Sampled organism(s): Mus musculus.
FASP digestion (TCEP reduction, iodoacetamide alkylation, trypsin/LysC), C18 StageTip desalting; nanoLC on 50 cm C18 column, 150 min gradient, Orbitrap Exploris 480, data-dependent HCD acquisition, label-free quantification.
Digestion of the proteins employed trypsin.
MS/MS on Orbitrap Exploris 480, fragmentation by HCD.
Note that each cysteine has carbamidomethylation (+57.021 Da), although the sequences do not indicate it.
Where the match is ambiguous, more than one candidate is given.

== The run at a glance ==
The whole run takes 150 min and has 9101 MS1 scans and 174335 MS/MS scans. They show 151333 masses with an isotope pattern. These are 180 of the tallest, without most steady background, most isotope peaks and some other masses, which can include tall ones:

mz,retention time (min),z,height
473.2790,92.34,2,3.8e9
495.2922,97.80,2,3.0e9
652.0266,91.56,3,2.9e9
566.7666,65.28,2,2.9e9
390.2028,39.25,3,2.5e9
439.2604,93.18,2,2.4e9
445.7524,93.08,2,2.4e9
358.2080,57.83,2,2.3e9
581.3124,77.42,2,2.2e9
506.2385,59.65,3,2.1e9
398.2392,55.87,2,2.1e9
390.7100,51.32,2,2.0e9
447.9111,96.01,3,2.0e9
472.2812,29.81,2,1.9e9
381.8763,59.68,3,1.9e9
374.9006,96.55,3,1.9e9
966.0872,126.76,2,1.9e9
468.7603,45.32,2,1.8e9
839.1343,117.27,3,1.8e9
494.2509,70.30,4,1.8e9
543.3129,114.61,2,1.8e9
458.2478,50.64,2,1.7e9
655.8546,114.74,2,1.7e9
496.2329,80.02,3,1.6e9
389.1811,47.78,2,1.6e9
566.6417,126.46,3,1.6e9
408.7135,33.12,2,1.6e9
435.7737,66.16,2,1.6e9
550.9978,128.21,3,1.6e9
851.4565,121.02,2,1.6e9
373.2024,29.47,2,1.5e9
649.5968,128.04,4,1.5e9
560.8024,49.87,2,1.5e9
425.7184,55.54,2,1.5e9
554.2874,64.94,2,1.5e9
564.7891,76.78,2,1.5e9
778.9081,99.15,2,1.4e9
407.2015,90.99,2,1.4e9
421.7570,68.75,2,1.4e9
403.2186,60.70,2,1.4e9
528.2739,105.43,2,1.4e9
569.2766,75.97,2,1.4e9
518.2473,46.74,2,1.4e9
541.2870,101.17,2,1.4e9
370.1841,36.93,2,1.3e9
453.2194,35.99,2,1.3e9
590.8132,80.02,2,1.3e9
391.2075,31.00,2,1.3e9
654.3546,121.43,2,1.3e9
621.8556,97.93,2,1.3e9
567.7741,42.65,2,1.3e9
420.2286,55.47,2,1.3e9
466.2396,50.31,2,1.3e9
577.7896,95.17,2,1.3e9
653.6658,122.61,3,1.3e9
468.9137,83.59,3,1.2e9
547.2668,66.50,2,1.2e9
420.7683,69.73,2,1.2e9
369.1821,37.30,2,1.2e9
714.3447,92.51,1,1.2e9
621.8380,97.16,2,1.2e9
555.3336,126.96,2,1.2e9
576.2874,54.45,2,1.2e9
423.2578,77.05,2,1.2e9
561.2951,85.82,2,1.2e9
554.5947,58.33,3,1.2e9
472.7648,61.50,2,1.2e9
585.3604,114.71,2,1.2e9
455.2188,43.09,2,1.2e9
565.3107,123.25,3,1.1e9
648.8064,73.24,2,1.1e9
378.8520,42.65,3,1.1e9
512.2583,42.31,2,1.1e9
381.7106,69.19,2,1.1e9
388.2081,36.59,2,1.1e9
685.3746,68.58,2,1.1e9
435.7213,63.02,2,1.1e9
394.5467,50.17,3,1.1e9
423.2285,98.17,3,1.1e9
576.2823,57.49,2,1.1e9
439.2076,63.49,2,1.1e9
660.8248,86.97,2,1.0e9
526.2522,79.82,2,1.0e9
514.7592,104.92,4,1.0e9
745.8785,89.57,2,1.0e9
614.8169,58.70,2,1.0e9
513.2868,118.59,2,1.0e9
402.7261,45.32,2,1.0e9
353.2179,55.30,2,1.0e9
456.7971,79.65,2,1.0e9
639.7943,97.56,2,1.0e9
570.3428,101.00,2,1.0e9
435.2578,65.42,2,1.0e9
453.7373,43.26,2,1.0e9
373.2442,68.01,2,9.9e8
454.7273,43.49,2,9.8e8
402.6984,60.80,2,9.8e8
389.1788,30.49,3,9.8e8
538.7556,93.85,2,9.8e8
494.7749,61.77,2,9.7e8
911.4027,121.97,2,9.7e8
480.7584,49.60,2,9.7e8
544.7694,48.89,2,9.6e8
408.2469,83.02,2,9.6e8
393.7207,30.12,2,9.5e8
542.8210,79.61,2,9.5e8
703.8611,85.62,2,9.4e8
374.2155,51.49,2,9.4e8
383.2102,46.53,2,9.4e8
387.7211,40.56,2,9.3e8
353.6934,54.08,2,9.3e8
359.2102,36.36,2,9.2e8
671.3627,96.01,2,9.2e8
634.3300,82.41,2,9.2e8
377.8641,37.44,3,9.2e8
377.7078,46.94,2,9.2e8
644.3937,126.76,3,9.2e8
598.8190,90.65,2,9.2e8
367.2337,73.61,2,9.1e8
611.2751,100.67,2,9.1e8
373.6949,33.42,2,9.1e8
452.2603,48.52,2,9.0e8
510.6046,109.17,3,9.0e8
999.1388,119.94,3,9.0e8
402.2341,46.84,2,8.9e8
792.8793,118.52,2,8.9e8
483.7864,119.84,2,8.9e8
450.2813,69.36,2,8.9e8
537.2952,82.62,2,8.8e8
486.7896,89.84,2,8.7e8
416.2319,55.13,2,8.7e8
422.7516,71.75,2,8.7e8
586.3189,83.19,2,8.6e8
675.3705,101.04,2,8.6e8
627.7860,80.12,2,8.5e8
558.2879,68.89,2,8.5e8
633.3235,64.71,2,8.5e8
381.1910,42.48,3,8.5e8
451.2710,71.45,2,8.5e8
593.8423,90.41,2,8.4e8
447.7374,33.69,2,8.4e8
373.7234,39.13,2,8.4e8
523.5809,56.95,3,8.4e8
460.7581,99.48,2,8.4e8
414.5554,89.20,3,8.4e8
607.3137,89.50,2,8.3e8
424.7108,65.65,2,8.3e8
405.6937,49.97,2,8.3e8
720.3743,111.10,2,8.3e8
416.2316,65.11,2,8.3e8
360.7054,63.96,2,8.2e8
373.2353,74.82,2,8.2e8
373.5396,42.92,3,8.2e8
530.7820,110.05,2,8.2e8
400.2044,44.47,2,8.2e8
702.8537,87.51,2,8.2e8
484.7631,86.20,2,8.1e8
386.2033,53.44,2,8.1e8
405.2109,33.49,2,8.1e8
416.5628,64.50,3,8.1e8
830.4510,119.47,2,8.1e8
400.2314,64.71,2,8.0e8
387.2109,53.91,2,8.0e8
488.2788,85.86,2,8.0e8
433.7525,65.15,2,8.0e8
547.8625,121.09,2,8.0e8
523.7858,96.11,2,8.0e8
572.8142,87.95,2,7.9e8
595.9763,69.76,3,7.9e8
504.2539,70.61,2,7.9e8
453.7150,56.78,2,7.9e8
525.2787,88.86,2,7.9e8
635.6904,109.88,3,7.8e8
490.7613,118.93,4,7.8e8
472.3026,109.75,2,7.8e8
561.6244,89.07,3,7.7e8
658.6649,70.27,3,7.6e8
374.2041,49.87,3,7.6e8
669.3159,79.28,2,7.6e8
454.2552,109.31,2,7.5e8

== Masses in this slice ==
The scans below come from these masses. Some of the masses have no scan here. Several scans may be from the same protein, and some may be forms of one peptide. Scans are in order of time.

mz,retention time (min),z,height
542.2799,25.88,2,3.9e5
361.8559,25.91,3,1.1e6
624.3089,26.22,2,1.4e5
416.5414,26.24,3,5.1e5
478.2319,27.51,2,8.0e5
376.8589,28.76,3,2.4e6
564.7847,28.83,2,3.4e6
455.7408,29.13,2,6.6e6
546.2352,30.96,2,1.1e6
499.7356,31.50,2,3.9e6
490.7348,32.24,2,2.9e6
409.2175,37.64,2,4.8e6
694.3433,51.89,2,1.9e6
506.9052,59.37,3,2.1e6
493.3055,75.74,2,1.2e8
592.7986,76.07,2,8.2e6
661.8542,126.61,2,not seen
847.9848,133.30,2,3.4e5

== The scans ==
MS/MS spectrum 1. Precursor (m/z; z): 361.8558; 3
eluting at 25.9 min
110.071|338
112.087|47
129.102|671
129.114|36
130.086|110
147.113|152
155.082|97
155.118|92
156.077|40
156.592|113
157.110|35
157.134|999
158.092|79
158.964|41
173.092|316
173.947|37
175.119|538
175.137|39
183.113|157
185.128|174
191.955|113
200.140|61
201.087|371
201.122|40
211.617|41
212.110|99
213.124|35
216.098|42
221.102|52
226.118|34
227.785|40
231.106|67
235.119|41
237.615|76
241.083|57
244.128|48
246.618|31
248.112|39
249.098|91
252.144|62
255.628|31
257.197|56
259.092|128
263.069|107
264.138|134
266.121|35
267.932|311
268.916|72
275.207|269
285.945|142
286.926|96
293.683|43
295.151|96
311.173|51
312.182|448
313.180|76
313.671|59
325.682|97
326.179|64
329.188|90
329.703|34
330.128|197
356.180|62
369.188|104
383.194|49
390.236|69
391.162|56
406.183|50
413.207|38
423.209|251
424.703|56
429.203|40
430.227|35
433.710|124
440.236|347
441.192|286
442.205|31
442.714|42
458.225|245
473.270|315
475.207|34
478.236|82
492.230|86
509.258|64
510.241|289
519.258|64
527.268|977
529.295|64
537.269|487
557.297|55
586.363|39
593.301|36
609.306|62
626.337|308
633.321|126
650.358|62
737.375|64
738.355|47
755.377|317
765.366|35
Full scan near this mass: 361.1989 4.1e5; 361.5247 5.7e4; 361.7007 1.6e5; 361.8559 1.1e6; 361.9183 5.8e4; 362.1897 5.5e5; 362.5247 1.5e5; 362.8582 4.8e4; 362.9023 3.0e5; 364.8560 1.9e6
Assignment: KAEEVSQHR, 99%
Ion assignments: 110.071 is imm(H); 112.087 is imm(R-17); 129.114 is imm(R); 156.592 is y2^2+; 157.110 is y1-18; 158.092 is y1-17; 173.092 is internal AE-28; 175.119 is y1; 183.113 is b2-17; 200.140 is b2; 201.087 is internal AE; 212.110 is y3-17^2+; 216.098 is internal SQ; 221.102 is b4-17^2+; 241.083 is internal EE-18; 255.628 is y4-17^2+; 259.092 is internal EE; 264.138 is y4^2+; 295.151 is y2-17; 311.173 is b3-18; 312.182 is y2; 313.671 is y5^2+; 330.128 is internal AEE; 356.180 is parent-17^3+; 369.188 is y6-18^2+; 423.209 is y3-17; 430.227 is a4; 433.710 is y7-18^2+; 440.236 is y3; 441.192 is b4-17; 442.714 is y7^2+; 458.225 is b4; 478.236 is y8^2+; 509.258 is y4-18; 510.241 is y4-17; 527.268 is y4; 529.295 is a5; 557.297 is b5; 609.306 is y5-17; 626.337 is y5; 737.375 is y6-18; 738.355 is y6-17; 755.377 is y6

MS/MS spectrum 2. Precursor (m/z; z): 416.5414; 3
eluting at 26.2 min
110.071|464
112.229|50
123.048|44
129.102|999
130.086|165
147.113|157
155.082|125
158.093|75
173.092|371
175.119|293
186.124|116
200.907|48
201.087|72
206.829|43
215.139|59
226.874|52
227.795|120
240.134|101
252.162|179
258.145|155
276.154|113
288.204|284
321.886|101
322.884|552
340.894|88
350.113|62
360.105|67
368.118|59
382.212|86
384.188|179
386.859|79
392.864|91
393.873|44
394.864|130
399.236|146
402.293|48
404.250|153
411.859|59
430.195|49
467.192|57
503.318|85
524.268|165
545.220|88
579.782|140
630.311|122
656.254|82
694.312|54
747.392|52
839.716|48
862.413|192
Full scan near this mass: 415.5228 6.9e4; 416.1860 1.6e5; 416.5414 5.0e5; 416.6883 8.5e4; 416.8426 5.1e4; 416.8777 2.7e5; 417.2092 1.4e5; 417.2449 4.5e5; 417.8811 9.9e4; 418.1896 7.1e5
Assignment: AEGKDEDVKEK, 99%
Ion assignments: 129.102 is y1-18; 130.086 is y1-17; 147.113 is y1; 173.092 is a2; 201.087 is b2; 252.162 is y4^2+; 258.145 is y2-18; 276.154 is y2; 360.105 is internal DED; 392.864 is y10^3+; 404.250 is y3; 430.195 is internal EGKD; 503.318 is y4; 524.268 is y9^2+; 579.782 is y10-18^2+; 747.392 is y6; 862.413 is y7

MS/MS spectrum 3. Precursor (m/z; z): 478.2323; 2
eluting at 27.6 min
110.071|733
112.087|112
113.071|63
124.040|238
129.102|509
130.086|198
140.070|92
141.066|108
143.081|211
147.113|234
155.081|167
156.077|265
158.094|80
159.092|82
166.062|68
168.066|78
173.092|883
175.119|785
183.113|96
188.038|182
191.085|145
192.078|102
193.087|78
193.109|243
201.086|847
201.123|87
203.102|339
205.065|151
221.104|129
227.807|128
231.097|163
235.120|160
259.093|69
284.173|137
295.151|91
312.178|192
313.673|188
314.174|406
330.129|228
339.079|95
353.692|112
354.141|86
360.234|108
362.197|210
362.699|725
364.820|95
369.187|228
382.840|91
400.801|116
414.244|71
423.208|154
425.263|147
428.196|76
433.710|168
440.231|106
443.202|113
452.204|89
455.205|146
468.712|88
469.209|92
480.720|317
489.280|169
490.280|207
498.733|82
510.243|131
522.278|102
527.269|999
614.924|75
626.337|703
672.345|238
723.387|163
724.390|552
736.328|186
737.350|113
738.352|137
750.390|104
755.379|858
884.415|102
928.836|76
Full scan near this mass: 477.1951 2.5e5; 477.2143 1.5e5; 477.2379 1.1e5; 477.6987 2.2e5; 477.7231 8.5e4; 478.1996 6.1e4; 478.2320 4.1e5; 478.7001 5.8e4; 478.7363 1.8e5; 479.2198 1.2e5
Compared with scan 1, the neutral mass is about 128.10 Da lighter. The peaks in common include that scan's y1, y2, y3, y4, y5, y5^2+ and y6. Moved by the same mass: scan 1's b4 to 330.129 (b3 here).
Assignment: AEEVSQHR, 99%
Ion assignments: 110.071 is imm(H); 112.087 is imm(R-17); 158.094 is y1-17; 173.092 is a2; 175.119 is y1; 201.086 is b2; 231.097 is internal EE-28; 259.093 is internal EE; 295.151 is y2-17; 312.178 is y2; 313.673 is y5^2+; 330.129 is b3; 369.187 is y6-18^2+; 423.208 is y3-17; 433.710 is y7-18^2+; 440.231 is y3; 510.243 is y4-17; 527.269 is y4; 626.337 is y5; 738.352 is y6-17; 755.379 is y6; 884.415 is y7

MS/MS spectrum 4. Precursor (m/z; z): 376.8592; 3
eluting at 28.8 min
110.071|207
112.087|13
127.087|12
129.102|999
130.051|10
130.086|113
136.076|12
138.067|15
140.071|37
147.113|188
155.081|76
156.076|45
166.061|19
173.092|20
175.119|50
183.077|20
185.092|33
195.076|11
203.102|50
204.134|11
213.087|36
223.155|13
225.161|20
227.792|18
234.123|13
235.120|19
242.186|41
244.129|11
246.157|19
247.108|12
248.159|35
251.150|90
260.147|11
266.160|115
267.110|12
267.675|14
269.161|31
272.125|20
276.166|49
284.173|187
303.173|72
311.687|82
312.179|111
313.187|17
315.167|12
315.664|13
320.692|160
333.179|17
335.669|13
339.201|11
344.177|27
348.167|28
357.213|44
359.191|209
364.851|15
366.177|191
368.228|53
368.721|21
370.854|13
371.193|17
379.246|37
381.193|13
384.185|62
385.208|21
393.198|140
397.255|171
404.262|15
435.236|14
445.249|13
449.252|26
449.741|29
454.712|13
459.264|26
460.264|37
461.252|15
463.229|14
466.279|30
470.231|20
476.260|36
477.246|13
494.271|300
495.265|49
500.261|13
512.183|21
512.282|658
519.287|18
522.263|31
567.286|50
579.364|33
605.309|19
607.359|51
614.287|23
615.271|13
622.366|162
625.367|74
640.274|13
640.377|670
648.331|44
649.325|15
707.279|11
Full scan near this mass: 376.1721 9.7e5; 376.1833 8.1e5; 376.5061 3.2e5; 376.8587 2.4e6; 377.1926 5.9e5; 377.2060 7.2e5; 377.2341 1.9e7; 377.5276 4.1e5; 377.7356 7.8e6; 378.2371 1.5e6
Assignment: ETLHEDKTR, 90%
Ion assignments: 110.071 is imm(H); 112.087 is imm(R-17); 175.119 is y1; 203.102 is a2; 213.087 is b2-18; 260.147 is y4^2+; 276.166 is y2; 315.664 is y5-18^2+; 344.177 is b3; 370.854 is parent-18^3+; 371.193 is parent-18^3+ M+1; 393.198 is y6^2+; 404.262 is y3; 449.741 is y7^2+; 463.229 is b4-18; 500.261 is y8^2+; 519.287 is y4; 648.331 is y5

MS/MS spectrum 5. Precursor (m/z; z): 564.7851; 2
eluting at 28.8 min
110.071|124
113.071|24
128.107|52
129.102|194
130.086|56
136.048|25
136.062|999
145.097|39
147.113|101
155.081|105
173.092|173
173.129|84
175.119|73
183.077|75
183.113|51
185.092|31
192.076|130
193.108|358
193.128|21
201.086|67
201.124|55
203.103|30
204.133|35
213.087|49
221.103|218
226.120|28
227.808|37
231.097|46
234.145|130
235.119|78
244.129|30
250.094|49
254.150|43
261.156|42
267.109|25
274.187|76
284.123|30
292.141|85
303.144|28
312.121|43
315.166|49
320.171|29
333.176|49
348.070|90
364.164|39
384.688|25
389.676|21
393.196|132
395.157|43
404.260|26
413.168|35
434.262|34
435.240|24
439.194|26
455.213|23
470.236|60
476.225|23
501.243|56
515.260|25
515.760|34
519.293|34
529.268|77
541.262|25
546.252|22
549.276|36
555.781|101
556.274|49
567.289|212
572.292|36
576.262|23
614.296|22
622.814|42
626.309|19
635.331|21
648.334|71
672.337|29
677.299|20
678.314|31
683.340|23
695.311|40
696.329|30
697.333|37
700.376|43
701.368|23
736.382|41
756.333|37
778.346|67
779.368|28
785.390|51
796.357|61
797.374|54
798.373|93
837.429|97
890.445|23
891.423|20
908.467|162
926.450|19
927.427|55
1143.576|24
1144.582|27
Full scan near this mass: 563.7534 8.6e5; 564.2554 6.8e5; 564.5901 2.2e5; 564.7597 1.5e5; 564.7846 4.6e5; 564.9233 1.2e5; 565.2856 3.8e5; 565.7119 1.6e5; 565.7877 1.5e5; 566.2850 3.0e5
Same neutral mass as scan 4, in a different charge state and at about the same time. The peaks in common include scan 4's y1, y3, y4, y5 and y6^2+.
Assignment: ETLHEDKTR, 90%
Ion assignments: 110.071 is imm(H); 175.119 is y1; 203.103 is a2; 213.087 is b2-18; 231.097 is b2; 384.688 is y6-17^2+; 393.196 is y6^2+; 404.260 is y3; 519.293 is y4; 555.781 is parent-18^2+; 556.274 is parent-17^2+; 648.334 is y5; 785.390 is y6
Looks chimeric with: EAETEPHEGK (2+, m/z 563.75): 147.113 is y1; 201.086 is b2; 204.133 is y2; 333.176 is y3; 470.236 is y4; 567.289 is y5; 696.329 is y6; 797.374 is y7

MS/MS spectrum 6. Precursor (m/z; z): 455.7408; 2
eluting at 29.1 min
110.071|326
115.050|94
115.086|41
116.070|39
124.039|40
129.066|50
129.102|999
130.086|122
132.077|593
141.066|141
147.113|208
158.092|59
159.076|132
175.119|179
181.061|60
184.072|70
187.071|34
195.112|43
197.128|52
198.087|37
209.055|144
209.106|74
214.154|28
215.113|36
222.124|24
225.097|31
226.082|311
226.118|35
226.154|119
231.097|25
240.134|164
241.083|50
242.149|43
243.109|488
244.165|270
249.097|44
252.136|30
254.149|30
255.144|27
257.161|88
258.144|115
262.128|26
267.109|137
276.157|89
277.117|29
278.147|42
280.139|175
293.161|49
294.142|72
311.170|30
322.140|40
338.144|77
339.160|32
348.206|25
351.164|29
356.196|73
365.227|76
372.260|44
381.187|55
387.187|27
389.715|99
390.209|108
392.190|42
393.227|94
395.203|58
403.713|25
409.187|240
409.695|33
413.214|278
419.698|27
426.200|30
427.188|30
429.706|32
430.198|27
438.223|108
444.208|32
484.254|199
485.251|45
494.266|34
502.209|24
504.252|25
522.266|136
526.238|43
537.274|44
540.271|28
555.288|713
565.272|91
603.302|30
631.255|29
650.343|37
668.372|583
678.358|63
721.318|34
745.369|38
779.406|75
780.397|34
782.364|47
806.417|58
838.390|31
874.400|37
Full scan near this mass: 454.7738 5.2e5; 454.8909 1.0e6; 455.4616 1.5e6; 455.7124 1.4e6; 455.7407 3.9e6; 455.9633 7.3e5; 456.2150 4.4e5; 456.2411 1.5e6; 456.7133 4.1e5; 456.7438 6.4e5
Assignment: NQIAAHEK, 99%
Ion assignments: 110.071 is imm(H); 129.102 is y1-18; 130.086 is y1-17; 147.113 is y1; 215.113 is a2; 225.097 is b2-18; 226.082 is b2-17; 243.109 is b2; 258.144 is y2-18; 276.157 is y2; 278.147 is y5^2+; 280.139 is internal AAH; 338.144 is internal AHE; 356.196 is b3; 389.715 is y7-18^2+; 390.209 is y7-17^2+; 393.227 is internal IAAH; 395.203 is y3-18; 413.214 is y3; 484.254 is y4; 537.274 is y5-18; 555.288 is y5; 668.372 is y6; 779.406 is y7-17

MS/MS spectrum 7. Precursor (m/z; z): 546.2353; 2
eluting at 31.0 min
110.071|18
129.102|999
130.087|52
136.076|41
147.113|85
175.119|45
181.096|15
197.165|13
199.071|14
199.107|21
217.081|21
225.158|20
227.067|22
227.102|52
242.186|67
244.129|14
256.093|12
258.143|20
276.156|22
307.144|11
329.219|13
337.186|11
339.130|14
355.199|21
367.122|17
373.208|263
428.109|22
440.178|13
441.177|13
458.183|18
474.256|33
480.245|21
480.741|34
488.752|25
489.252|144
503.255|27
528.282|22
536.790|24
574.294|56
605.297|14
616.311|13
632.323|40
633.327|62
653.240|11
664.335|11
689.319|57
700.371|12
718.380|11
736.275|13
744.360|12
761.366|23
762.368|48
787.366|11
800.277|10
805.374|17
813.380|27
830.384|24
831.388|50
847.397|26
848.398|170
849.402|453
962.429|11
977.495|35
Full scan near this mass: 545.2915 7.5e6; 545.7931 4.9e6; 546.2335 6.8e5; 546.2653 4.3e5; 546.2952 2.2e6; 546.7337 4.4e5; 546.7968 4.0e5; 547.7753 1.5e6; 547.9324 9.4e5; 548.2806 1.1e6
Assignment: EDGTDAEQAR, 90%
Ion assignments: 175.119 is y1; 217.081 is a2; 227.067 is b2-18; 503.255 is y4; 574.294 is y5; 689.319 is y6; 847.397 is y8; 962.429 is y9
Looks chimeric with: LKSEGTTPEK (2+, m/z 545.29): 147.113 is y1; 242.186 is b2; 276.156 is y2; 329.219 is b3; 373.208 is y3; 474.256 is y4; 632.323 is y6; 761.366 is y7; 848.398 is y8

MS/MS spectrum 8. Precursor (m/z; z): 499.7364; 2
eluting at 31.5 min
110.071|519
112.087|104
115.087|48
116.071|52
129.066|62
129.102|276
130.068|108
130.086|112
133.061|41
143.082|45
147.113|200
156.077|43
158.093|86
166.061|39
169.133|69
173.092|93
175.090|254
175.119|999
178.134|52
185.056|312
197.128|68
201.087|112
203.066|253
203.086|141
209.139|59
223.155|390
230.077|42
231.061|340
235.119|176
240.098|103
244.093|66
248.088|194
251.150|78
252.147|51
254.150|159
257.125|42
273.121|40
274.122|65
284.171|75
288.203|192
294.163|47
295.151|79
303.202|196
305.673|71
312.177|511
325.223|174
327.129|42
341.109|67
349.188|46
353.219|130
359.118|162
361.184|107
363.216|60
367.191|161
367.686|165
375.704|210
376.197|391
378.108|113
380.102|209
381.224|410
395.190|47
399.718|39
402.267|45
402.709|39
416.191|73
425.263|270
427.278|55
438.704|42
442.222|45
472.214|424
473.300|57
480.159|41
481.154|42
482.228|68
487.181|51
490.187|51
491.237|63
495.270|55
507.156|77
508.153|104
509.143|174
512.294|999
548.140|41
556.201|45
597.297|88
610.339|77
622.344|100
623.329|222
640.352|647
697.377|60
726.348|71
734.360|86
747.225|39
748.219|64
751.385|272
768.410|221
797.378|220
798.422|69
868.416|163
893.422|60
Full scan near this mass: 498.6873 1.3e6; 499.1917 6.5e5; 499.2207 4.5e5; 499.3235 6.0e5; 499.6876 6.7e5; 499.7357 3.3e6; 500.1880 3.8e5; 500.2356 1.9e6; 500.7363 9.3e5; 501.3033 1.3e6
Assignment: DDQQSLHR, 99%
Ion assignments: 110.071 is imm(H); 112.087 is imm(R-17); 158.093 is y1-17; 175.119 is y1; 203.066 is a2; 223.155 is internal LH-28; 231.061 is b2; 244.093 is internal DQ; 251.150 is internal LH; 257.125 is internal QQ; 295.151 is y2-17; 312.177 is y2; 341.109 is b3-18; 359.118 is b3; 375.704 is y6-18^2+; 376.197 is y6-17^2+; 425.263 is y3; 442.222 is y7^2+; 487.181 is b4; 495.270 is y4-17; 512.294 is y4; 556.201 is b5-18; 622.344 is y5-18; 623.329 is y5-17; 640.352 is y5; 751.385 is y6-17; 768.410 is y6
Looks chimeric with: MAAETDPHK (2+, m/z 500.23): 147.113 is y1; 203.086 is b2; 274.122 is b3; 284.171 is y2; 381.224 is y3; 597.297 is y5; 797.378 is y7; 868.416 is y8

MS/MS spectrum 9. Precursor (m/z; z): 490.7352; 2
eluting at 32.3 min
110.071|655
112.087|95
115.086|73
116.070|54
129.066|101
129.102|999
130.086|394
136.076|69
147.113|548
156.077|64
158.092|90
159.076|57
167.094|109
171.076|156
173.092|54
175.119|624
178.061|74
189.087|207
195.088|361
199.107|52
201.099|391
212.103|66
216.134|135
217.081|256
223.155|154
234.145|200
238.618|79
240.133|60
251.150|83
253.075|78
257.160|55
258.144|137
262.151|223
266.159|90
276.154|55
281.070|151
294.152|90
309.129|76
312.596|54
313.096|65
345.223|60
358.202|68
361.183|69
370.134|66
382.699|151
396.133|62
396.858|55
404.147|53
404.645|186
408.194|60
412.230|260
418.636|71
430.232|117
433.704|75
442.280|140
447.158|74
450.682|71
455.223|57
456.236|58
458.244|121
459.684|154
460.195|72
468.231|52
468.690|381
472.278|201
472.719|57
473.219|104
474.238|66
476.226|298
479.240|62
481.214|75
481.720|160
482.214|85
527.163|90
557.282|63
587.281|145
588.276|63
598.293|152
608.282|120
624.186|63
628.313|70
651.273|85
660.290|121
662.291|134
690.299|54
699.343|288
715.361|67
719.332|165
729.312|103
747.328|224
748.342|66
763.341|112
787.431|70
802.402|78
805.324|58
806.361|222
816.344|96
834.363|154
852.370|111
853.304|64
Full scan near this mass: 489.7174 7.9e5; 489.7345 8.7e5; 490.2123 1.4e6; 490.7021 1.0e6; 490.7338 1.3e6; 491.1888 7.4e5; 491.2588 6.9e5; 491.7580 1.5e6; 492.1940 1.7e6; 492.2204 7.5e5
Assignment: RESETSGSK, 99%
Ion assignments: 112.087 is imm(R-17); 129.102 is y1-18; 130.086 is y1-17; 147.113 is y1; 216.134 is y2-18; 234.145 is y2; 479.240 is y5; 482.214 is parent-17^2+; 608.282 is y6; 690.299 is b6; 719.332 is a7; 729.312 is b7-18; 747.328 is b7; 806.361 is y8-18; 816.344 is b8-18; 834.363 is b8

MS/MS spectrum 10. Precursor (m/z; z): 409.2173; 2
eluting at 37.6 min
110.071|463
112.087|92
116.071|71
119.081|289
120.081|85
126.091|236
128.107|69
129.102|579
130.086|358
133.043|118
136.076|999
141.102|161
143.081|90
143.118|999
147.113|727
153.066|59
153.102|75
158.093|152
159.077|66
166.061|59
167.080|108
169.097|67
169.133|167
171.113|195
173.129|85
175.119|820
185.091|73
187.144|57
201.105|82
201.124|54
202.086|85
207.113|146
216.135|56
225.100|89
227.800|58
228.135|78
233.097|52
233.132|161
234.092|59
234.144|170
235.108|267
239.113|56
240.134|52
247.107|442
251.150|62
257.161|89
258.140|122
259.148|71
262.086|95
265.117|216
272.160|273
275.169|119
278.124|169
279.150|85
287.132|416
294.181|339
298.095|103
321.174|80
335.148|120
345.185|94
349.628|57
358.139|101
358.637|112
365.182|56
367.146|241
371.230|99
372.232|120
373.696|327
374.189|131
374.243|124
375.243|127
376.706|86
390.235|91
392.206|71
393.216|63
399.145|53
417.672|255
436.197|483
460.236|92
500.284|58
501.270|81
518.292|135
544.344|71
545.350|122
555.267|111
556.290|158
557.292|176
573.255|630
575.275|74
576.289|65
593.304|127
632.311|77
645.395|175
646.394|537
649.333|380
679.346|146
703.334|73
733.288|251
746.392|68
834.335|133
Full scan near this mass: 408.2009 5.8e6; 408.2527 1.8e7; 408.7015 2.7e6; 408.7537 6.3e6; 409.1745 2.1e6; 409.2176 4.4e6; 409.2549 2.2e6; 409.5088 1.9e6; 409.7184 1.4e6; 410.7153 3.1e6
Assignment: APMQGVSK, 99%
Ion assignments: 129.102 is y1-18; 130.086 is y1-17; 141.102 is a2; 147.113 is y1; 169.097 is b2; 216.135 is y2-18; 234.144 is y2; 365.182 is y7-17^2+; 373.696 is y7^2+; 390.235 is y4; 500.284 is y5-18; 501.270 is y5-17; 518.292 is y5; 632.311 is y6-17; 649.333 is y6; 746.392 is y7
Looks chimeric with: EYVTCHTCR (3+, m/z 409.17): 175.119 is y1; 335.148 is y2; 436.197 is y3; 573.255 is y4; 733.288 is y5; 834.335 is y6

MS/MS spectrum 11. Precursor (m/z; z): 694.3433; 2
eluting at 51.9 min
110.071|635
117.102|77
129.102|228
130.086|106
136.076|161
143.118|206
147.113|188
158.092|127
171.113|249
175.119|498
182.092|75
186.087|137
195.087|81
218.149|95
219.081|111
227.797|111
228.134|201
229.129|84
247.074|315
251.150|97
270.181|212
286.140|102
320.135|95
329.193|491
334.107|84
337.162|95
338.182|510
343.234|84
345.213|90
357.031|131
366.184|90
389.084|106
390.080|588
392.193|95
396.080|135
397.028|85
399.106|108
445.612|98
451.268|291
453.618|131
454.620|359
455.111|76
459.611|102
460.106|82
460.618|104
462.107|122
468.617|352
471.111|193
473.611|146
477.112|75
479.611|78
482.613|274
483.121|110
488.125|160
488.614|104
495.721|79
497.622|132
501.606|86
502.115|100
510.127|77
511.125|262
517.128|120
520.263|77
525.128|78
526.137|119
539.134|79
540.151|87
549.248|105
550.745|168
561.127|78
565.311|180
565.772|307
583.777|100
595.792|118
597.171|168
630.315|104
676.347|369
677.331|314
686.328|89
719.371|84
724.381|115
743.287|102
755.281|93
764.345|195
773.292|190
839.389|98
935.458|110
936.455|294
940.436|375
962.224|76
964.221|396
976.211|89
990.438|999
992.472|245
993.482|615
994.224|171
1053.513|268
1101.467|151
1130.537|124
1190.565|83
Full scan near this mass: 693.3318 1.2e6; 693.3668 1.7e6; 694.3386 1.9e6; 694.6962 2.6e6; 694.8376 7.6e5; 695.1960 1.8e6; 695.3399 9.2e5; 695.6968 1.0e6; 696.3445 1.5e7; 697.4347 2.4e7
Assignment: GLVQPESQSEDAK, 75%
Ion assignments: 129.102 is y1-18; 130.086 is y1-17; 143.118 is a2; 147.113 is y1; 171.113 is b2; 218.149 is y2; 270.181 is b3; 495.721 is y9^2+; 549.248 is y5; 550.745 is y10-18^2+; 764.345 is y7; 990.438 is y9; 1101.467 is y10-17
Looks chimeric with: QAHLTNQYMQR (2+, m/z 695.34): 175.119 is y1; 337.162 is b3; 839.389 is y6; 940.436 is y7; 1053.513 is y8

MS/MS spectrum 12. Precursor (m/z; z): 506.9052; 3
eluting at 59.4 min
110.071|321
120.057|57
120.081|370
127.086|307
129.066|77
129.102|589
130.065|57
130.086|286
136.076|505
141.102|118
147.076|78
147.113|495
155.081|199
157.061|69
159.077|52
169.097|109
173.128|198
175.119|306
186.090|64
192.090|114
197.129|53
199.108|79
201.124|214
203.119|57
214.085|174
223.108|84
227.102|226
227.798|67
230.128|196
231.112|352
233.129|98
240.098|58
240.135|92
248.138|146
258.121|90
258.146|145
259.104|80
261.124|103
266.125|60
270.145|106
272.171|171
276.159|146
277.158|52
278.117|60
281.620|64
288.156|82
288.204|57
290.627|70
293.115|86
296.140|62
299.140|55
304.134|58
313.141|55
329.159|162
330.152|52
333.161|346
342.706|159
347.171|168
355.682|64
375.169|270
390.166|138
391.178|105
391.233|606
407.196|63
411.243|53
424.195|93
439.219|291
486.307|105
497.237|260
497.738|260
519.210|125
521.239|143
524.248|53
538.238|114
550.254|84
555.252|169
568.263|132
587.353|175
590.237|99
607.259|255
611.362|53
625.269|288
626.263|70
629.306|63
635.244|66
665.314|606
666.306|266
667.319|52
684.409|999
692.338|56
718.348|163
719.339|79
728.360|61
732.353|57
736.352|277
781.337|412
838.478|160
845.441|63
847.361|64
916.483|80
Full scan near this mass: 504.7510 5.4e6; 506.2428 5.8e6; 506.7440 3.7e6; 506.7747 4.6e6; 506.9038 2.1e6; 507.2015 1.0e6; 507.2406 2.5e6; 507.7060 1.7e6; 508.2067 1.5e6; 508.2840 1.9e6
Assignment: SAHQNSLPYNMEK, 99%
Ion assignments: 110.071 is imm(H); 129.102 is y1-18; 130.086 is y1-17; 136.076 is imm(Y); 147.113 is y1; 159.077 is b2; 258.146 is y2-18; 261.124 is y4^2+; 276.159 is y2; 296.140 is b3; 304.134 is b6-18^2+; 313.141 is b6^2+; 375.169 is internal PYN; 390.166 is y3-17; 391.178 is y6^2+; 407.196 is y3; 424.195 is b4; 521.239 is y4; 538.238 is b5; 607.259 is b6-18; 625.269 is b6
Looks chimeric with: SSGPPTTIPR (2+, m/z 506.77): 175.119 is y1; 272.171 is y2; 486.307 is y4; 587.353 is y5; 684.409 is y6; 838.478 is y8

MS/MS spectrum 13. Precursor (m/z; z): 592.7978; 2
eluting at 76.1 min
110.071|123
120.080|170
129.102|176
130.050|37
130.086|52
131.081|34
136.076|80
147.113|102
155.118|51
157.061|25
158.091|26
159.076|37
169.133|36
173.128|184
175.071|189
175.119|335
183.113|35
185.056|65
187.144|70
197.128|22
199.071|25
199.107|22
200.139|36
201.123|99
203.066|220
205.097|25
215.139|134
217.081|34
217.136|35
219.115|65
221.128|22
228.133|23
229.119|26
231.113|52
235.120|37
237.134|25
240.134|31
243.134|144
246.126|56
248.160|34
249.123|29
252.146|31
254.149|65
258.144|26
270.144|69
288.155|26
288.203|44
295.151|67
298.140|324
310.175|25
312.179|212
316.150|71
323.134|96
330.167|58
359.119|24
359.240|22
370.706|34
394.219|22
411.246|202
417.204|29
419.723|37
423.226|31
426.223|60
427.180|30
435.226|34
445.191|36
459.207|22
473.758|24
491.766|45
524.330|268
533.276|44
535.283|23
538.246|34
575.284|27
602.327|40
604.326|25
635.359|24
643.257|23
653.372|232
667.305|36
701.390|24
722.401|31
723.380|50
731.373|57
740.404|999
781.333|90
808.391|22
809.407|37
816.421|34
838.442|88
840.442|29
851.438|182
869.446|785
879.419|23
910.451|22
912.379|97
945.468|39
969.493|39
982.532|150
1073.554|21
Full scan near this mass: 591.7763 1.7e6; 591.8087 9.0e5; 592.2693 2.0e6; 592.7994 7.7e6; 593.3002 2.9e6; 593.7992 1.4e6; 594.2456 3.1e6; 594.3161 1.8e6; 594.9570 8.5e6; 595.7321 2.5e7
Assignment: DSLESELVHR, 99%
Ion assignments: 110.071 is imm(H); 158.091 is y1-17; 173.128 is internal SL-28; 175.071 is a2; 175.119 is y1; 183.113 is internal SL-18; 185.056 is b2-18; 199.071 is internal ES-18; 201.123 is internal SL; 203.066 is b2; 215.139 is internal LE-28; 217.081 is internal ES; 237.134 is internal VH; 243.134 is internal LE; 288.155 is a3; 295.151 is y2-17; 298.140 is b3-18; 312.179 is y2; 316.150 is b3; 330.167 is internal SLE; 370.706 is y6^2+; 394.219 is y3-17; 411.246 is y3; 426.223 is y7-18^2+; 427.180 is b4-18; 435.226 is y7^2+; 445.191 is b4; 459.207 is internal LESE; 491.766 is y8^2+; 524.330 is y4; 535.283 is y9^2+; 635.359 is y5-18; 643.257 is b6-18; 653.372 is y5; 723.380 is y6-17; 740.404 is y6; 851.438 is y7-18; 869.446 is y7; 982.532 is y8
Looks chimeric with: ASLMNEDFEK (2+, m/z 592.27): 147.113 is y1; 159.076 is b2; 423.226 is y3; 538.246 is y4; 781.333 is y6; 912.379 is y7

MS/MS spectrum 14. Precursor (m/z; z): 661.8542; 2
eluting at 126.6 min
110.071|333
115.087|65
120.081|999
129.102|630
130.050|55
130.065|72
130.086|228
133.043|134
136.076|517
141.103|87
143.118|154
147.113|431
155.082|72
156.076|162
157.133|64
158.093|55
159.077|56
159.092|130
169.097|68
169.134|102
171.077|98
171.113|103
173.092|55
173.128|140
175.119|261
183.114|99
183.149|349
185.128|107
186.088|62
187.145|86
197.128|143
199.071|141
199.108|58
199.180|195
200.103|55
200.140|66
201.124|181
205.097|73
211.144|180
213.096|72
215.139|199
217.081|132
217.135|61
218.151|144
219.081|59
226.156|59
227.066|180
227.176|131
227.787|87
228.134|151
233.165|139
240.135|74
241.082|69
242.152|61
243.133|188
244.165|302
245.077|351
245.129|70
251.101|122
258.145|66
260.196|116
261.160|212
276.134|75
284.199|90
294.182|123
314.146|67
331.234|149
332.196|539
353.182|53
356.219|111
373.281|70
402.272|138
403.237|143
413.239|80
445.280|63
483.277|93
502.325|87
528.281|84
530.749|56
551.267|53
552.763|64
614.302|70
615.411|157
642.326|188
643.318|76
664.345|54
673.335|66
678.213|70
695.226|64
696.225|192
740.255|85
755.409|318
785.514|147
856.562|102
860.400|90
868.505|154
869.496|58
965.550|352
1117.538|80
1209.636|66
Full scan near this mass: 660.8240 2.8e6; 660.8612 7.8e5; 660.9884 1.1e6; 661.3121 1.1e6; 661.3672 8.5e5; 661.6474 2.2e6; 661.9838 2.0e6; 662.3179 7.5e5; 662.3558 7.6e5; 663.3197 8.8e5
Assignment: EDLPIINSFFK, 99%
Ion assignments: 120.081 is imm(F); 129.102 is y1-18; 130.086 is y1-17; 147.113 is y1; 217.081 is a2; 227.066 is b2-18; 245.077 is b2; 294.182 is y2; 483.277 is y8^2+; 528.281 is y4; 642.326 is y5; 755.409 is y6; 868.505 is y7; 965.550 is y8

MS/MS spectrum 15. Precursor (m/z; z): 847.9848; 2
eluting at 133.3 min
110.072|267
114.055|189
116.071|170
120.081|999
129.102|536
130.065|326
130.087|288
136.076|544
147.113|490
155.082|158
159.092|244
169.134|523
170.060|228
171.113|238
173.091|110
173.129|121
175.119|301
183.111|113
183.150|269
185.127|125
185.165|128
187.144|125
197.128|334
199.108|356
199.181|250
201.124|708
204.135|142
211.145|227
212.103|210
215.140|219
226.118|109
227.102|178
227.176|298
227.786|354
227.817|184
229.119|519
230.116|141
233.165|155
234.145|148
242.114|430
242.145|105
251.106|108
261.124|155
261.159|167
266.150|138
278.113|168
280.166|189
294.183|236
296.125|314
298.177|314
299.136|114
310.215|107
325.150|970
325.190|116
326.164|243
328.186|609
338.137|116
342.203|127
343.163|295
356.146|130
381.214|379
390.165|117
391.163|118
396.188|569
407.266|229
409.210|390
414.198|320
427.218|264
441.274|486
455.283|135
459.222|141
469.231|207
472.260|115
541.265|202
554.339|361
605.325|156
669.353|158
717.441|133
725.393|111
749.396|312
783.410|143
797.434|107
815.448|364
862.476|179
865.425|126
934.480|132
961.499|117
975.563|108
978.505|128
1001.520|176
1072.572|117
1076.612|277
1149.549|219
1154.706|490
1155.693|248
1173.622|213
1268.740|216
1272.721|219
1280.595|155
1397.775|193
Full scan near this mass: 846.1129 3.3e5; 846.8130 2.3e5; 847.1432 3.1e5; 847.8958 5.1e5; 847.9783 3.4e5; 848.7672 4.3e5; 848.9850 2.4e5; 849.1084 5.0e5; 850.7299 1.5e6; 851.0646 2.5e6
Assignment: TPVENPLNIMLNIVK, 90%
Ion assignments: 129.102 is y1-18; 130.087 is y1-17; 147.113 is y1; 171.113 is a2; 199.108 is b2; 280.166 is b3-18; 298.177 is b3; 409.210 is b4-18; 427.218 is b4; 541.265 is b5; 717.441 is y6; 865.425 is b8; 961.499 is b9-17; 1154.706 is y10; 1268.740 is y11; 1397.775 is y12

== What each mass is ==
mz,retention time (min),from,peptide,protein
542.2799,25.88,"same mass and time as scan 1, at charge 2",KAEEVSQHR,Mia3
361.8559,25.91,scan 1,KAEEVSQHR,Mia3
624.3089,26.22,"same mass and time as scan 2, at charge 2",AEGKDEDVKEK,Pcf11
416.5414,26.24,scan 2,AEGKDEDVKEK,Pcf11
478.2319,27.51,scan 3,AEEVSQHR,Mia3
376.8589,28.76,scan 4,ETLHEDKTR,Mia3
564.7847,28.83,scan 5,ETLHEDKTR,Mia3
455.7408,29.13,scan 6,NQIAAHEK,Mia3
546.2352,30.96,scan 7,EDGTDAEQAR,Mia3
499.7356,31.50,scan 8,DDQQSLHR,Mia3
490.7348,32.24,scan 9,RESETSGSK,Arhgap21
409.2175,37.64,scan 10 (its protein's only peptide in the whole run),APMQGVSK,Cfap418 (rests on one peptide)
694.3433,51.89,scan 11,GLVQPESQSEDAK (uncertain),"Mia3, if the peptide is right"
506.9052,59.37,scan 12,SAHQNSLPYNMEK,Mia3
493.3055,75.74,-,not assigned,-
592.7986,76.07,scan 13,DSLESELVHR,Mia3
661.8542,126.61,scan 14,EDLPIINSFFK,Mia3
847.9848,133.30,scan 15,TPVENPLNIMLNIVK,Pcf11

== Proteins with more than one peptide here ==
- Scans 1, 3, 4, 5, 6, 7, 8, 12, 13 and 14: 9 peptides of Transport and Golgi organization protein 1 homolog (Mia3, Q8BI84). These scans cover residues 156-164, 523-531, 536-545, 661-670, 901-919, 942-954 and 1616-1623 of its 1930 residues. Scan 11 may belong here too.
- Scans 2 and 15: 2 peptides of Pre-mRNA cleavage complex 2 protein Pcf11 (Pcf11, G3X9Z4). These scans cover residues 413-423 and 1495-1509 of its 1553 residues.